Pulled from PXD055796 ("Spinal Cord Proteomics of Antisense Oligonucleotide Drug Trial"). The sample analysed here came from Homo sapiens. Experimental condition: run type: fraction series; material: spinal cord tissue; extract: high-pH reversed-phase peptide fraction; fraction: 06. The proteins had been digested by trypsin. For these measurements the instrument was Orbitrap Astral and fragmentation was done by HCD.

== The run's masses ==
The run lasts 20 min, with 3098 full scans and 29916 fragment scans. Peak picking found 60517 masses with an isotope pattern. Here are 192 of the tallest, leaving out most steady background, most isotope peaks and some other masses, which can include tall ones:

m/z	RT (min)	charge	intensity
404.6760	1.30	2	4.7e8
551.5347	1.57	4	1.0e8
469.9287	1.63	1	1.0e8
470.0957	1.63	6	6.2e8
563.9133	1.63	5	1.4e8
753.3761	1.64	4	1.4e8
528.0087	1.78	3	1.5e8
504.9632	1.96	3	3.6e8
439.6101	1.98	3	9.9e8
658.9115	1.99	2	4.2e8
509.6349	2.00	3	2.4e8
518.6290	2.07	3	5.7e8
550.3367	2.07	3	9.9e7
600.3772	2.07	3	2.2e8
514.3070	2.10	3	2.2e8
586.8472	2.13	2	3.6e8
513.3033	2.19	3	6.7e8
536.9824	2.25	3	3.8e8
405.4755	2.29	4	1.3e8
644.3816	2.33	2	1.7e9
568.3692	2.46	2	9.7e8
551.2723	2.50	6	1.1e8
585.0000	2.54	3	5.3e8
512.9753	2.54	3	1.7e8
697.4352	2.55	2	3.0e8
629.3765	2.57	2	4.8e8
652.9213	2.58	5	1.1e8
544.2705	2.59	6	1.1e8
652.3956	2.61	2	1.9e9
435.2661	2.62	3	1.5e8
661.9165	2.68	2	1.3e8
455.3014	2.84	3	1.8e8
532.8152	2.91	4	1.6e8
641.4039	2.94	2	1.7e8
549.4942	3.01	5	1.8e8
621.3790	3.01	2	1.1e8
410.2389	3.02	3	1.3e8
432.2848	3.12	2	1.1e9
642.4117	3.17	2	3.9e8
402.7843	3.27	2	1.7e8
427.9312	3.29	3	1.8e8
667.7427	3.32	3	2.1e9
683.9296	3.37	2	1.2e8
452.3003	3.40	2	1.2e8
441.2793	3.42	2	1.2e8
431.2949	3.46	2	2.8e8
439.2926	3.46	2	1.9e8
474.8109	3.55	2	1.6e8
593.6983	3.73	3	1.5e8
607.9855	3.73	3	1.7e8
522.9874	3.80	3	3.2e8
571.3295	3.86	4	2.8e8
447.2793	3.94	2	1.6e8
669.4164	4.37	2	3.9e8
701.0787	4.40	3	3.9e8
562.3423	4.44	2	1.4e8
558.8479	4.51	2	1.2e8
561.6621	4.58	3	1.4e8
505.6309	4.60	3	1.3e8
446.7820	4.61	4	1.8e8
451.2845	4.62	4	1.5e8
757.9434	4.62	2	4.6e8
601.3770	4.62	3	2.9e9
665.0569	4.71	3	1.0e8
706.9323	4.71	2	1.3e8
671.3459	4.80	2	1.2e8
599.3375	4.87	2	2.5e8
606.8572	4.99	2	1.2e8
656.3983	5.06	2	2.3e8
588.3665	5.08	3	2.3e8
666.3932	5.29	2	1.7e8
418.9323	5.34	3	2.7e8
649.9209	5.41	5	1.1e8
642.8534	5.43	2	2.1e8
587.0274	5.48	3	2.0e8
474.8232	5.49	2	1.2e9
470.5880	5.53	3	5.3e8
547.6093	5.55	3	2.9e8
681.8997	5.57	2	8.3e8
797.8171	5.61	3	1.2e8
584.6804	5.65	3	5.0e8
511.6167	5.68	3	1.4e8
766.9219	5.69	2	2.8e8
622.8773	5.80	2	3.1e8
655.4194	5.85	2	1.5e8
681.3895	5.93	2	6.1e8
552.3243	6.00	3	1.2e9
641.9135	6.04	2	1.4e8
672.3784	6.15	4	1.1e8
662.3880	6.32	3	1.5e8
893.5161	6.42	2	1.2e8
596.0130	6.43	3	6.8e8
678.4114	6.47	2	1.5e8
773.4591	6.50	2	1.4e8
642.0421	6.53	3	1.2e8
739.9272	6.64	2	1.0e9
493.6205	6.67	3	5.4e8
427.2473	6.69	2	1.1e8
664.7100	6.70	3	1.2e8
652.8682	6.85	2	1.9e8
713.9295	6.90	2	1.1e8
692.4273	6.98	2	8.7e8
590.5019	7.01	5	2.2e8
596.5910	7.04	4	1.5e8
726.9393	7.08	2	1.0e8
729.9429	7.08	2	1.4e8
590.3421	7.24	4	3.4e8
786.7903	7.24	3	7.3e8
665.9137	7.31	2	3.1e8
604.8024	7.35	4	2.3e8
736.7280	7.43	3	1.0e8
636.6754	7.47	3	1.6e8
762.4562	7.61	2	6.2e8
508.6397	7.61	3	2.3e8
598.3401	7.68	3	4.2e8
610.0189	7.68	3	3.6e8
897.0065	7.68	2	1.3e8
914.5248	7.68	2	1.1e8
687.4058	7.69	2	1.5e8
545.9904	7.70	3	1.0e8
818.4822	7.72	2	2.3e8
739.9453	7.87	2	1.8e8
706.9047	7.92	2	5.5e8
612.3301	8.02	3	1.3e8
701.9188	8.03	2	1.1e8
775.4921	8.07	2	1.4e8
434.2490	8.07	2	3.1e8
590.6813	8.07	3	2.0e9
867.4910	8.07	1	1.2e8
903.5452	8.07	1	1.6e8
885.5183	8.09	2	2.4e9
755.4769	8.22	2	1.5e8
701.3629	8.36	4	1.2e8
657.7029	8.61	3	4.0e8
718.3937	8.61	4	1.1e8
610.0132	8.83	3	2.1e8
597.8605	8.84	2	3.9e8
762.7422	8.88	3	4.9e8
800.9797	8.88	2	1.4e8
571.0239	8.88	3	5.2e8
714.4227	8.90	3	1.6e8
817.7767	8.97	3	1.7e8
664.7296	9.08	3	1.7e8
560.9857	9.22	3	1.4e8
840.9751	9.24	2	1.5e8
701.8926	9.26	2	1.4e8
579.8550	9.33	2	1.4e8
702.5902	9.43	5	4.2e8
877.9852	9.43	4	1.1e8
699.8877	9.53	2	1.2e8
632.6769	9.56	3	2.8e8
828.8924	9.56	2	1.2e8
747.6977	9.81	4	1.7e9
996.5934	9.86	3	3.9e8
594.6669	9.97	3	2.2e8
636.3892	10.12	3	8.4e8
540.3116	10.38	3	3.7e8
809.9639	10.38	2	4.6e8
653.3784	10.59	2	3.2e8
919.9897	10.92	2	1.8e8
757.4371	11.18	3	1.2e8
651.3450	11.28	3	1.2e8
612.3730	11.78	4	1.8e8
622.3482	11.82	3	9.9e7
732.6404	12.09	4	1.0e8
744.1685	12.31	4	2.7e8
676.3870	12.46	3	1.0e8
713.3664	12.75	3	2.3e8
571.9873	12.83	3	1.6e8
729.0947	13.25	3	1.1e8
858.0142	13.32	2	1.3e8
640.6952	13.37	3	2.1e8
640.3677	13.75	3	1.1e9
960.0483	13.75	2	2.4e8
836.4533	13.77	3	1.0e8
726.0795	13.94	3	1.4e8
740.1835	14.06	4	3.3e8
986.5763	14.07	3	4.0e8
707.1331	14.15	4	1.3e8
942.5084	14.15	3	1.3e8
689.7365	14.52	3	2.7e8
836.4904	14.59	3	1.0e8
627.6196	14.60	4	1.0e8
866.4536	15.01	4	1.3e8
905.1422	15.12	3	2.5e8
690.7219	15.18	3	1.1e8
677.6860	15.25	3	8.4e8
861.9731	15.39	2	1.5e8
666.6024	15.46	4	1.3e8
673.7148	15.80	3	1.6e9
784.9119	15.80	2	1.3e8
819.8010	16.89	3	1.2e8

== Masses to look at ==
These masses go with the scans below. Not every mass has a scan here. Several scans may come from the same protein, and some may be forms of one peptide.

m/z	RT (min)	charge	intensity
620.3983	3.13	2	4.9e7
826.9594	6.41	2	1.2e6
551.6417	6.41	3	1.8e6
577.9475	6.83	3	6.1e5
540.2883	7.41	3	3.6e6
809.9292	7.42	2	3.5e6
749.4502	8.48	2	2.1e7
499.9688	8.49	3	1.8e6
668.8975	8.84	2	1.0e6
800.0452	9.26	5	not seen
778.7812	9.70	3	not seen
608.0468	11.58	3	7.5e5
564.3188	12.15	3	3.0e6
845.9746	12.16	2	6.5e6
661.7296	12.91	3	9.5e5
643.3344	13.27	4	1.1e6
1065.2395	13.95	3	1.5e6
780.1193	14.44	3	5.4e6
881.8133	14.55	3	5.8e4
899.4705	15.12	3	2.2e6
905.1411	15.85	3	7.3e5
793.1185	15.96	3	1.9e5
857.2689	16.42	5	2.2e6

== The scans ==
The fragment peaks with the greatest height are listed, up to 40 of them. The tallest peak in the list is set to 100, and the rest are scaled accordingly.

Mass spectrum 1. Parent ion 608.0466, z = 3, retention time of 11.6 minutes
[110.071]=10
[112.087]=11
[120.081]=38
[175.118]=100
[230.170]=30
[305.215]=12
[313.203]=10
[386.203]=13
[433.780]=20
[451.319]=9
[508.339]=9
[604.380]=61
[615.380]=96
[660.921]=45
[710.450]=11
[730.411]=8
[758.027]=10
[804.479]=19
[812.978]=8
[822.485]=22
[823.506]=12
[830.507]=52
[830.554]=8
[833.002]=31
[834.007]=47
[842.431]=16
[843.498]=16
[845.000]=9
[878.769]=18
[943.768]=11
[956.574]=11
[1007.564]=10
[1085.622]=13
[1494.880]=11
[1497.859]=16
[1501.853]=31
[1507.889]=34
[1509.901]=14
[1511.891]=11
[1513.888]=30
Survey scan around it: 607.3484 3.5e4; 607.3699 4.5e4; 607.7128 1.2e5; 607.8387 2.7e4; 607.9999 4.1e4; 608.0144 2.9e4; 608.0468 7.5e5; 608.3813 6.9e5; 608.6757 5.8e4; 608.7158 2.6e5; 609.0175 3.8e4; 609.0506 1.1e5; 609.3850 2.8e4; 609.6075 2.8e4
Candidate: [TMTpro]-K[TMTpro]EIIDLVLDR (confidence 99%)
What each peak is:
y1: 175.118
y5: 615.380
y6: 730.411
y7: 843.498
y8: 956.574
y9: 1085.622
b2^2: 433.780
b5^2: 604.380
b6^2: 660.921
b7^2: 710.450
y3-17: 386.203
imm. R-17: 112.087
intact tag: 305.215

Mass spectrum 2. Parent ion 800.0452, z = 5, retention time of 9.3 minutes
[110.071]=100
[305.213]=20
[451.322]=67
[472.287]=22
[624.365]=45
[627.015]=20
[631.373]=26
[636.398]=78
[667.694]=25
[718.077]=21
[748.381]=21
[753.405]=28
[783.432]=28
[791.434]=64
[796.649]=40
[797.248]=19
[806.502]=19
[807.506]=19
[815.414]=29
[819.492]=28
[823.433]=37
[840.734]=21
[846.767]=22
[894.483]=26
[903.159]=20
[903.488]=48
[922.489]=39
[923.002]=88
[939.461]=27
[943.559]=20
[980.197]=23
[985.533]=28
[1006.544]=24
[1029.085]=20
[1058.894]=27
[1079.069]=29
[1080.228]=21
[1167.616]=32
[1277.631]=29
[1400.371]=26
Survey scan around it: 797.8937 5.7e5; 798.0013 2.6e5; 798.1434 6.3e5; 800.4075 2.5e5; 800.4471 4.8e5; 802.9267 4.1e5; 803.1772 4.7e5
Candidate: [TMTpro]-GYVEEATLEDK[TMTpro]PSQTTHIVFVVHGIGQK[TMTpro] picked at isotope +1 (confidence 90%)
What each peak is:
y1: 451.322
y3: 636.398
y5: 806.502
y6: 943.559
y6^2: 472.287
y12^2: 819.492
y17^3: 718.077
b3: 624.365
b4: 753.405
b8: 1167.616
b11^2: 922.489
b19^3: 903.159
imm. H: 110.071
intact tag: 305.213
y5 iso1: 807.506
b19^3 iso1: 903.488

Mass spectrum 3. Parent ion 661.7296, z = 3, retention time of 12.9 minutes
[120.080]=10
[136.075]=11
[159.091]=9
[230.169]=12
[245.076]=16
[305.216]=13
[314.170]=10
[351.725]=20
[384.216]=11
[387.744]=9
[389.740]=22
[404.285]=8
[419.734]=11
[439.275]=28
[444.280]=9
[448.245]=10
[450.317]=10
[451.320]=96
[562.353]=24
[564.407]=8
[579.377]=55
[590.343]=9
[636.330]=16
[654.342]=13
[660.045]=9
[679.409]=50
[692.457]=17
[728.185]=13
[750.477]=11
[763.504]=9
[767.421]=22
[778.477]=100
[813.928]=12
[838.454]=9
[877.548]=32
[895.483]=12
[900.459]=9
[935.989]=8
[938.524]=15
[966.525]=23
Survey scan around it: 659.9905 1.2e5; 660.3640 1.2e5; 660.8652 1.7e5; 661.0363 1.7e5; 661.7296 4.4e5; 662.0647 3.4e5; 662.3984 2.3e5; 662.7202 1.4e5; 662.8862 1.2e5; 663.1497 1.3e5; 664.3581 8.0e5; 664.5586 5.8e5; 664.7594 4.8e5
Candidate: [TMTpro]-AVFGVVVDEAIQK[TMTpro] (confidence 99%)
What each peak is:
y1: 451.320
y2: 579.377
y3: 692.457
y4: 763.504
b4: 679.409
b5: 778.477
b6: 877.548
y2-17: 562.353
a5: 750.477
int. DE: 245.076
int. VVD: 314.170
imm. F: 120.080
intact tag: 305.216

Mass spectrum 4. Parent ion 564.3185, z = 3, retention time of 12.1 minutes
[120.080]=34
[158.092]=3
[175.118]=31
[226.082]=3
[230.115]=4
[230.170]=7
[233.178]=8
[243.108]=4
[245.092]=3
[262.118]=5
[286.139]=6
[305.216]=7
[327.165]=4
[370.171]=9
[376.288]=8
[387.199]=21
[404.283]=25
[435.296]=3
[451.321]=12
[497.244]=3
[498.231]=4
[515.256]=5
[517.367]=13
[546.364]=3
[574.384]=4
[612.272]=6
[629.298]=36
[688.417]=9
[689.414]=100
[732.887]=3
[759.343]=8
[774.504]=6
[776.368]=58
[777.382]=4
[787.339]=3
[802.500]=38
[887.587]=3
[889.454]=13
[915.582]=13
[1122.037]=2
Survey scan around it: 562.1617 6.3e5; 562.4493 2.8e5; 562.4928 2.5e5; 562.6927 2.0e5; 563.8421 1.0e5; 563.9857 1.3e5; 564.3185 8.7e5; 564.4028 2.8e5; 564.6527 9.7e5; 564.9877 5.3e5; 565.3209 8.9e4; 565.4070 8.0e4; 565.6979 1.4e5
Candidate: [TMTpro]-VLGDLIFNQPDR (confidence 99%)
What each peak is:
y1: 175.118
y3: 387.199
y4: 515.256
y5: 629.298
y6: 776.368
y7: 889.454
b1: 404.283
b2: 517.367
b3: 574.384
b4: 689.414
b5: 802.500
b6: 915.582
y1-17: 158.092
y3-17: 370.171
y4-18: 497.244
y4-17: 498.231
y5-17: 612.272
y6-17: 759.343
a1: 376.288
a5: 774.504
a6: 887.587
int. NQ: 243.108
int. FN: 262.118
int. LGD: 286.139
imm. F: 120.080
intact tag: 305.216

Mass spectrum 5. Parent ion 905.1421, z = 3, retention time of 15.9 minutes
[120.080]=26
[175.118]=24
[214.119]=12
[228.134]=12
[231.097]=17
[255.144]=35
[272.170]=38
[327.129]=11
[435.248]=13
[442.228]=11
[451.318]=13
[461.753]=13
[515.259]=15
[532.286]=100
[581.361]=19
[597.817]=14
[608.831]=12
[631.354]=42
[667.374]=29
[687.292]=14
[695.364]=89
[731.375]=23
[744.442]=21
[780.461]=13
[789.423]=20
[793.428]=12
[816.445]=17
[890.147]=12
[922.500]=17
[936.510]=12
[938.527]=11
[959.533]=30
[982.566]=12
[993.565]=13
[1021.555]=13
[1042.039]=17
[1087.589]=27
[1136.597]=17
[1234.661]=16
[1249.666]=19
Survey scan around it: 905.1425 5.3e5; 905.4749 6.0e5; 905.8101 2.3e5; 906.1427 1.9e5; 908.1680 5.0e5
Candidate: [TMTpro]-FDGALNVDLTEFQTNLVPYPR (confidence 99%)
What each peak is:
y1: 175.118
y2: 272.170
y4: 532.286
y5: 631.354
y6: 744.442
y8: 959.533
y9: 1087.589
y10: 1234.661
y13^2: 789.423
b4: 695.364
b6: 922.500
b7: 1021.555
b8: 1136.597
b9: 1249.666
y2-17: 255.144
y4-17: 515.259
y10-18^2: 608.831
a4: 667.374
a7: 993.565
int. NV: 214.119
int. LN: 228.134
int. TE: 231.097
int. LNVD: 442.228
imm. F: 120.080

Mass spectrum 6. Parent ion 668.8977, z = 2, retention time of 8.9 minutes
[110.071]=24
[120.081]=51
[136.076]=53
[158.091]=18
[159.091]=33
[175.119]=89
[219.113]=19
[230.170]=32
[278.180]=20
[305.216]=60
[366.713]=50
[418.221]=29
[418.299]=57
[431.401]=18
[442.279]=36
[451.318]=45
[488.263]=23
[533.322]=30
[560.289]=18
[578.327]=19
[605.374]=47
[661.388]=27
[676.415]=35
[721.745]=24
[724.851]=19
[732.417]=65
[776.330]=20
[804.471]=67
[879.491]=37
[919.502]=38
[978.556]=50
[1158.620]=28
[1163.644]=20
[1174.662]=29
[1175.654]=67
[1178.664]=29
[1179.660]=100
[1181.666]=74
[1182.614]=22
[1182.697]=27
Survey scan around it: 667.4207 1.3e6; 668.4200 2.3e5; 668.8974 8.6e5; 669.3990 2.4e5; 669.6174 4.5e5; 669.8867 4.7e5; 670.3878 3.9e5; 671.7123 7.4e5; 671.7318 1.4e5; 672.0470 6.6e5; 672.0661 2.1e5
Candidate: [TMTpro]-IDQAFVLAR (confidence 99%)
What each peak is:
y1: 175.119
y5: 605.374
y6: 676.415
y7: 804.471
y8: 919.502
b1: 418.299
b2: 533.322
b3: 661.388
b4: 732.417
b5: 879.491
b6: 978.556
y1-17: 158.091
imm. F: 120.081
intact tag: 305.216

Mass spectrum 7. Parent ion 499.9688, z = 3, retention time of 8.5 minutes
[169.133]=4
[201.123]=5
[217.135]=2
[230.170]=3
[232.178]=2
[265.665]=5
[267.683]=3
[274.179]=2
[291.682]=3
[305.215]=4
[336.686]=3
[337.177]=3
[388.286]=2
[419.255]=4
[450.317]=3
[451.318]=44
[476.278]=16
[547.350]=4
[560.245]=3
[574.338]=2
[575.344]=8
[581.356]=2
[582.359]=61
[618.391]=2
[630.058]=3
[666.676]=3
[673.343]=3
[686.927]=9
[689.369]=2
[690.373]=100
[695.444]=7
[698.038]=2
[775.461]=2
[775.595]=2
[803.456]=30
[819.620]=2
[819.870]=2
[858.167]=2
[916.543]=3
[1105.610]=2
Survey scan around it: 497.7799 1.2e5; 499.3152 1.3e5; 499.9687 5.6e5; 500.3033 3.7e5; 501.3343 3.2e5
Candidate: [TMTpro]-NGVDLLMK[TMTpro] (confidence 99%)
What each peak is:
y1: 451.318
y2: 582.359
y2^2: 291.682
y3: 695.444
b1: 419.255
b2: 476.278
b3: 575.344
b4: 690.373
b5: 803.456
b6: 916.543
b4-17: 673.343
a3: 547.350
a5: 775.461
intact tag: 305.215

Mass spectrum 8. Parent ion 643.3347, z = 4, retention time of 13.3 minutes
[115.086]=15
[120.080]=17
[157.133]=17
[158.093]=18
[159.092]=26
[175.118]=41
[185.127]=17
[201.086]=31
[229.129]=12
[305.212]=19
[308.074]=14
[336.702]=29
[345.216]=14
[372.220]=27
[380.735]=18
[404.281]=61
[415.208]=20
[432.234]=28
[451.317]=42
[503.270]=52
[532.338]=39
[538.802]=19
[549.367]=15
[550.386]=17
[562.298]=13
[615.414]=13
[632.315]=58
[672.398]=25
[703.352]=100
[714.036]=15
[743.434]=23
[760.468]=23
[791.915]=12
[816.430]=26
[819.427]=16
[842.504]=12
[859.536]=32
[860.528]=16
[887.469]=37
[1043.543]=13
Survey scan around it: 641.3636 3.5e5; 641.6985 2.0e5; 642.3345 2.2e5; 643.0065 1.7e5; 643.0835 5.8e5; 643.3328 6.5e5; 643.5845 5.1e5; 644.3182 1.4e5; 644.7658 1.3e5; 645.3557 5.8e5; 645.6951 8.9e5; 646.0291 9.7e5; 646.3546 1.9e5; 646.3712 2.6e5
Candidate: [TMTpro]-VQ[Deamidated]RAVC[Carbamidomethyl]M[Oxidation]LSNTTAIAEAWAR picked at isotope +1 (confidence 85%)
What each peak is:
y1: 175.118
y3: 432.234
y4: 503.270
y5: 632.315
y6: 703.352
y7: 816.430
y8: 887.469
b1: 404.281
b3^2: 345.216
b4: 760.468
b4^2: 380.735
b5: 859.536
y1-17: 158.093
y2-17: 229.129
y3-17: 415.208
b3-17: 672.398
b3-17^2: 336.702
b4-17: 743.434
b4-17^2: 372.220
b5-17: 842.504
int. AI-28: 157.133
int. AI: 185.127
int. AE: 201.086
int. C[Carbamidomethyl]M[Oxidation]: 308.074
imm. W: 159.092
intact tag: 305.212

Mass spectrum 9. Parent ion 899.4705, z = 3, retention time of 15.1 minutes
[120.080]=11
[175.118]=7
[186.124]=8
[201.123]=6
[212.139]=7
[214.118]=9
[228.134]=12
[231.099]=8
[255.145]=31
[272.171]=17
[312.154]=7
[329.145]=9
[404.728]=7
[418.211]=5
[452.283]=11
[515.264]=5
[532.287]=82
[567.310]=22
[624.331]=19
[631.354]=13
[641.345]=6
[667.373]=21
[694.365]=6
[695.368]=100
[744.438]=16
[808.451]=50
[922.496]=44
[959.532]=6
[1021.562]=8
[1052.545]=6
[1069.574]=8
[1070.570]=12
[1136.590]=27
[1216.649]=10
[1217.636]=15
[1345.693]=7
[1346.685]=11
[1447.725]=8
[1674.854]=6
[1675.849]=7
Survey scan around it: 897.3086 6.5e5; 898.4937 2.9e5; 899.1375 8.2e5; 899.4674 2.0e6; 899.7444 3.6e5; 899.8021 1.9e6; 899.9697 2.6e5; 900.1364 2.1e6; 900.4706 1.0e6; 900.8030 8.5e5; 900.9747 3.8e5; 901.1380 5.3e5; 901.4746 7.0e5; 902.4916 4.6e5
Against scan 5, this peptide measures about 17.01 Da lighter. Shared peaks include that scan's b7, b8, y1, y2, y4, y5, y6 and y8. Shifted by that mass: scan 5's y9 to 1070.570, y10 to 1217.636.
Candidate: [TMTpro]-FDGALNVDLTEFQ[Ammonia-loss]TNLVPYPR (confidence 70%)
What each peak is:
y1: 175.118
y2: 272.171
y4: 532.287
y5: 631.354
y6: 744.438
y8: 959.532
y9: 1070.570
y10: 1217.636
y11: 1346.685
y12: 1447.725
y14: 1675.849
b1: 452.283
b2: 567.310
b3: 624.331
b4: 695.368
b5: 808.451
b6: 922.496
b7: 1021.562
b8: 1136.590
y2-17: 255.145
y3-17: 418.211
y4-17: 515.264
y9-18: 1052.545
a4: 667.373
int. NV-28: 186.124
int. NV: 214.118
int. LN: 228.134
int. TE: 231.099
int. NVD: 329.145
imm. F: 120.080

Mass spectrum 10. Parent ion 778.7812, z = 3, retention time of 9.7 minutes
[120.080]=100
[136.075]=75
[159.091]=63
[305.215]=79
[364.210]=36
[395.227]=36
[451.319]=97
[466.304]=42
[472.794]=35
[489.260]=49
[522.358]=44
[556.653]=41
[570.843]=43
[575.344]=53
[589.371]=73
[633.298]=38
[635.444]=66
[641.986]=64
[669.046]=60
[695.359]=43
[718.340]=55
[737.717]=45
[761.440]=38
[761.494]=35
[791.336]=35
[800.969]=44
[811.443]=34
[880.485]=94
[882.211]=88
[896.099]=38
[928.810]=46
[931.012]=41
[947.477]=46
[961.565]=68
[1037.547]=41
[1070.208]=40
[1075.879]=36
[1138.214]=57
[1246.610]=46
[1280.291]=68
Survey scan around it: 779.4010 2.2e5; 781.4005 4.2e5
Candidate: [TMTpro]-GINYQPPTVVPGGDLAK[TMTpro] (confidence 85%)
What each peak is:
y1: 451.319
y2: 522.358
y3: 635.444
y7: 961.565
b3: 589.371
b5: 880.485
int. PPTV: 395.227
imm. Y: 136.075
intact tag: 305.215

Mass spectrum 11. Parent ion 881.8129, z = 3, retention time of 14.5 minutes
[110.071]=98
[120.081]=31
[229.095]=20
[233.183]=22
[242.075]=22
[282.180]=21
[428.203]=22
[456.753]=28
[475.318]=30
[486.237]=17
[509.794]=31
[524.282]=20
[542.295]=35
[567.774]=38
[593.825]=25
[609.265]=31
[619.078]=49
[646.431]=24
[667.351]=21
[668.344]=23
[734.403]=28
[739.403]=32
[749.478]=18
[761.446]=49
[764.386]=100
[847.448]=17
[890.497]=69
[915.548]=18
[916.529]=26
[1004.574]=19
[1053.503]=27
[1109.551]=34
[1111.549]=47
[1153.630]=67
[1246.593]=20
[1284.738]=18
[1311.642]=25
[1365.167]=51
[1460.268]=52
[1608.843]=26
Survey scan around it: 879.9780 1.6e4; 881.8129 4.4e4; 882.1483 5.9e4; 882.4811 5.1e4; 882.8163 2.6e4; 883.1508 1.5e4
Candidate: [TMTpro]-IGDQEFDHLPALLEFYK[TMTpro] (confidence 85%)
What each peak is:
y3: 761.446
y4: 890.497
y8: 1284.738
b2: 475.318
b5: 847.448
b7: 1109.551
b8: 1246.593
b11^2: 764.386
int. LPA: 282.180
imm. H: 110.071
imm. F: 120.081

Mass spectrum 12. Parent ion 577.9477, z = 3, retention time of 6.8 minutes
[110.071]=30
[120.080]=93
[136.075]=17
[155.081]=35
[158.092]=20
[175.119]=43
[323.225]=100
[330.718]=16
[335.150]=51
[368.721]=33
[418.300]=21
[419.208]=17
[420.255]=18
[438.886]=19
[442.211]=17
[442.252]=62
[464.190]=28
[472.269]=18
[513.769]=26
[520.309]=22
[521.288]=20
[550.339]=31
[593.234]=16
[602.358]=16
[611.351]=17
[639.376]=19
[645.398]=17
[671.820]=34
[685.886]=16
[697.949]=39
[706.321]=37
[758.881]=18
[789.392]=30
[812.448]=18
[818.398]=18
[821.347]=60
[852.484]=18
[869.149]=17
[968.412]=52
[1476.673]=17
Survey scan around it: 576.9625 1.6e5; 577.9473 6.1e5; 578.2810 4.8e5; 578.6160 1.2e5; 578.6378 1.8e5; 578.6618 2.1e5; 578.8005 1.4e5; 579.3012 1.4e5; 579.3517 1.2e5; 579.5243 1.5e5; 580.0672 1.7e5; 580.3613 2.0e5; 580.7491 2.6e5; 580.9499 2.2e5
Candidate: [TMTpro]-PGASFFDIEEC[Carbamidomethyl]R (confidence 99%)
What each peak is:
y1: 175.119
y2: 335.150
y3: 464.190
y4: 593.234
y5: 706.321
y6: 821.347
y7: 968.412
y1-17: 158.092
imm. F: 120.080

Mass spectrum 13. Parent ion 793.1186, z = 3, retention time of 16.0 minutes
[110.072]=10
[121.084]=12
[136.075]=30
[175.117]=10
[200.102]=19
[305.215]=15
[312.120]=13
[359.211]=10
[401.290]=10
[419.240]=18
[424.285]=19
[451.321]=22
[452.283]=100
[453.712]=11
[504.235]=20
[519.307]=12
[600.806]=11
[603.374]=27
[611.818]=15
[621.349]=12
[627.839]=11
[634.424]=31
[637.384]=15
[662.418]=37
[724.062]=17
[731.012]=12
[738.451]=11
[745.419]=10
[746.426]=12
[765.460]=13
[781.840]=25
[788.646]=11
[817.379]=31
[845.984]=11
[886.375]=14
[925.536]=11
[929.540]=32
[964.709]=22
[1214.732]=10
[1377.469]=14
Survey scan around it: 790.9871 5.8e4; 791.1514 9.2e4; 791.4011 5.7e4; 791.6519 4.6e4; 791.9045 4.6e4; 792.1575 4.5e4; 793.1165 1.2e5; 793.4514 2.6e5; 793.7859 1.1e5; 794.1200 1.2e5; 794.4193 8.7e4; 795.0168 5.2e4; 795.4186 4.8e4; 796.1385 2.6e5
Candidate: [TMTpro]-GLQYAAQEGLLALQSELLR (confidence 90%)
What each peak is:
y1: 175.117
y3: 401.290
y6: 745.419
y8: 929.540
b3: 603.374
imm. Y: 136.075
intact tag: 305.215

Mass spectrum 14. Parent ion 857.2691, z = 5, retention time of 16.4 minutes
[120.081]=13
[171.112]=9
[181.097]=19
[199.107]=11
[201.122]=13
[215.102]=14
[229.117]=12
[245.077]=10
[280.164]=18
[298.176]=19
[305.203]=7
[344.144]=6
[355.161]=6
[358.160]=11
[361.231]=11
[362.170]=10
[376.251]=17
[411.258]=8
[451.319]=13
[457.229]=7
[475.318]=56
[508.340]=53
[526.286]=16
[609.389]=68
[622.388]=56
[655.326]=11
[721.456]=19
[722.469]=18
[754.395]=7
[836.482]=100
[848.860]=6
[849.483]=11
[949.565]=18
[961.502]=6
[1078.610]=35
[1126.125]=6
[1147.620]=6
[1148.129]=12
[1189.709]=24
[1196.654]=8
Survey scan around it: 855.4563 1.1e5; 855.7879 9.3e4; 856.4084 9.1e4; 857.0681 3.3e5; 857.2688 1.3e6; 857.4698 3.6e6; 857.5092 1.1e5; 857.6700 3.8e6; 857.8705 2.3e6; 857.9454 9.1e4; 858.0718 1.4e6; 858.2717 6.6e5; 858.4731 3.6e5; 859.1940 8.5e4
Candidate: [TMTpro]-AVFVDLEPTVIDEVRTGTYRQ[Deamidated]LFHPEQLITGK[TMTpro] picked at isotope +1 (confidence 70%); alternatively [TMTpro]-AVFVDLEPTVIDEVRTGTYRQLFHPEQLITGK[TMTpro] picked at isotope +2 (confidence 20%)
Deamidation and a 13C precursor both add about 1 Da.
What each peak is for the leading candidate:
y1: 451.319
y2: 508.340
y3: 609.389
y4: 722.469
y8: 1189.709
y17^2: 1147.620
b1: 376.251
b2: 475.318
b3: 622.388
b4: 721.456
b5: 836.482
b6: 949.565
b7: 1078.610
y12-18^2: 849.483
int. PT-28: 171.112
int. PT-18: 181.097
int. PT: 199.107
int. TV: 201.122
int. VD: 215.102
int. DL: 229.117
int. DE: 245.077
int. PTV-18: 280.164
int. PTV: 298.176
int. DEV: 344.144
int. PEQ: 355.161
int. DLE: 358.160
int. FVD: 362.170
int. PTVI: 411.258
int. VDLE: 457.229
int. PTVID: 526.286
int. PTVIDE: 655.326
imm. F: 120.081
y17^2 iso1: 1148.129

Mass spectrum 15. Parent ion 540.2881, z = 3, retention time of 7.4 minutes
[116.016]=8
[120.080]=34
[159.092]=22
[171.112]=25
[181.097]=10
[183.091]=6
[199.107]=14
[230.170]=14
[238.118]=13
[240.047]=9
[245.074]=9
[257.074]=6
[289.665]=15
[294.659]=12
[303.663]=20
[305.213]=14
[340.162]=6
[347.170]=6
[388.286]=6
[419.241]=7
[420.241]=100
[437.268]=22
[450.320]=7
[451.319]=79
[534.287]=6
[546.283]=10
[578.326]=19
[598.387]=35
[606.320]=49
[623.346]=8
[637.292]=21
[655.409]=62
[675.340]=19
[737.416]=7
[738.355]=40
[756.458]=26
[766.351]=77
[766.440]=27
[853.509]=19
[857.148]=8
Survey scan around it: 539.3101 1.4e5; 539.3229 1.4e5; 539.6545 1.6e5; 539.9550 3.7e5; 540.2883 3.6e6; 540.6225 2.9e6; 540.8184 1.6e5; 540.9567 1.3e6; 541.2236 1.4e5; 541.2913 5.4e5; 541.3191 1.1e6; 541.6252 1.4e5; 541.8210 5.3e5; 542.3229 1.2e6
Candidate: [TMTpro]-DWC[Carbamidomethyl]PTGFK[TMTpro] (confidence 99%)
What each peak is:
y1: 451.319
y2: 598.387
y3: 655.409
y4: 756.458
y5: 853.509
b1: 420.241
b2: 606.320
b3: 766.351
a2: 578.326
a3: 738.355
prec-18^3: 534.287
int. PT-28: 171.112
int. PT-18: 181.097
int. PT: 199.107
imm. F: 120.080
imm. W: 159.092
intact tag: 305.213

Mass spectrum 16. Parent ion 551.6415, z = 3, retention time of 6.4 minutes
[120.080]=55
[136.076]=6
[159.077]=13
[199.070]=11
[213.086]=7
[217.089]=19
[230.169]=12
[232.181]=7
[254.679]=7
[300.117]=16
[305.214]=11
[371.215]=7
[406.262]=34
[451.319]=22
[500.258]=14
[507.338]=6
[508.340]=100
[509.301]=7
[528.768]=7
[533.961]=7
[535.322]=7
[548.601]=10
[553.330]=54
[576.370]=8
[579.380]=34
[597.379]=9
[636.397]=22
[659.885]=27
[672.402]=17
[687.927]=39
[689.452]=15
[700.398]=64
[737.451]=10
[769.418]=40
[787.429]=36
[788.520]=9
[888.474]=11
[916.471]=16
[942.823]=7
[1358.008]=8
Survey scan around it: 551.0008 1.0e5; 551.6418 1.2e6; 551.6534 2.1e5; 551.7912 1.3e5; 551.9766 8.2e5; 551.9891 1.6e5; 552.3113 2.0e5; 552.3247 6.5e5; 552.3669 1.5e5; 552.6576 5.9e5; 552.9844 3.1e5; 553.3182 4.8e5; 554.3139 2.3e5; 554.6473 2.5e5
Candidate: [TMTpro]-TFFSETGAGK[TMTpro] (confidence 99%)
What each peak is:
y1: 451.319
y2: 508.340
y3: 579.380
y4: 636.397
y5: 737.451
b1: 406.262
b2: 553.330
b3: 700.398
b4: 787.429
b5: 916.471
b2-18: 535.322
b4-18: 769.418
a3: 672.402
a5: 888.474
int. TG: 159.077
imm. F: 120.080
intact tag: 305.214

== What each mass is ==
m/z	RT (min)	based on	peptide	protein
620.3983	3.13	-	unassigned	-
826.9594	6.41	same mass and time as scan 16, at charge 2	[TMTpro]-TFFSETGAGK[TMTpro]	TUBA1A (or a close relative)
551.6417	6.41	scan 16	[TMTpro]-TFFSETGAGK[TMTpro]	TUBA1A (or a close relative)
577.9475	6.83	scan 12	[TMTpro]-PGASFFDIEEC[Carbamidomethyl]R	TST
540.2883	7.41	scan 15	[TMTpro]-DWC[Carbamidomethyl]PTGFK[TMTpro]	TUBA1A (or a close relative)
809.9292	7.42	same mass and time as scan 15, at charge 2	[TMTpro]-DWC[Carbamidomethyl]PTGFK[TMTpro]	TUBA1A (or a close relative)
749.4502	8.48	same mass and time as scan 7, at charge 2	[TMTpro]-NGVDLLMK[TMTpro]	ARPC5 (or a close relative)
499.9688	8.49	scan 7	[TMTpro]-NGVDLLMK[TMTpro]	ARPC5 (or a close relative)
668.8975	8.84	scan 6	[TMTpro]-IDQAFVLAR	CSAD
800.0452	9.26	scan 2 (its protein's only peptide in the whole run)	[TMTpro]-GYVEEATLEDK[TMTpro]PSQTTHIVFVVHGIGQK[TMTpro] picked at isotope +1	DDHD1 (rests on one peptide)
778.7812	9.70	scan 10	[TMTpro]-GINYQPPTVVPGGDLAK[TMTpro]	TUBA1A (or a close relative)
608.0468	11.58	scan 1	[TMTpro]-K[TMTpro]EIIDLVLDR	TUBA1A (or a close relative)
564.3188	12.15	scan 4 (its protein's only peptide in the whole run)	[TMTpro]-VLGDLIFNQPDR	DCAKD (rests on one peptide)
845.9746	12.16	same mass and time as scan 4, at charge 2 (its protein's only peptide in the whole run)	[TMTpro]-VLGDLIFNQPDR	DCAKD (rests on one peptide)
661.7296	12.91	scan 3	[TMTpro]-AVFGVVVDEAIQK[TMTpro]	CSAD
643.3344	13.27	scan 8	[TMTpro]-VQ[Deamidated]RAVC[Carbamidomethyl]M[Oxidation]LSNTTAIAEAWAR picked at isotope +1	TUBA1A (or a close relative)
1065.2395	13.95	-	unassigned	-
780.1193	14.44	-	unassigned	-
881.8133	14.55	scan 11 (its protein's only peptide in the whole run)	[TMTpro]-IGDQEFDHLPALLEFYK[TMTpro]	CRKL (rests on one peptide)
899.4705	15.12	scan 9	[TMTpro]-FDGALNVDLTEFQ[Ammonia-loss]TNLVPYPR (uncertain)	TUBA1A (or a close relative), if the peptide is right
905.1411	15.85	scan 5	[TMTpro]-FDGALNVDLTEFQTNLVPYPR	TUBA1A (or a close relative)
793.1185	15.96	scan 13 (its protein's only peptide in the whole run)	[TMTpro]-GLQYAAQEGLLALQSELLR	LBP (rests on one peptide)
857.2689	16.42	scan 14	[TMTpro]-AVFVDLEPTVIDEVRTGTYRQ[Deamidated]LFHPEQLITGK[TMTpro] picked at isotope +1 (uncertain)	TUBA1A (or a close relative)

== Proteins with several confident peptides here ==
- Scans 1, 5, 8, 10, 14, 15 and 16: 7 peptides of Tubulin alpha-1A chain (TUBA1A, Q71U36). These scans cover residues 51-60, 65-96, 112-121, 244-264, 345-352 and 354-390 of its 451 residues. Each could also come from a close relative. Scan 9 may belong here too.
- Scans 3 and 6: 2 peptides of Cysteine sulfinic acid decarboxylase (CSAD, Q9Y600). These scans cover residues 23-35 and 381-389 of its 493 residues.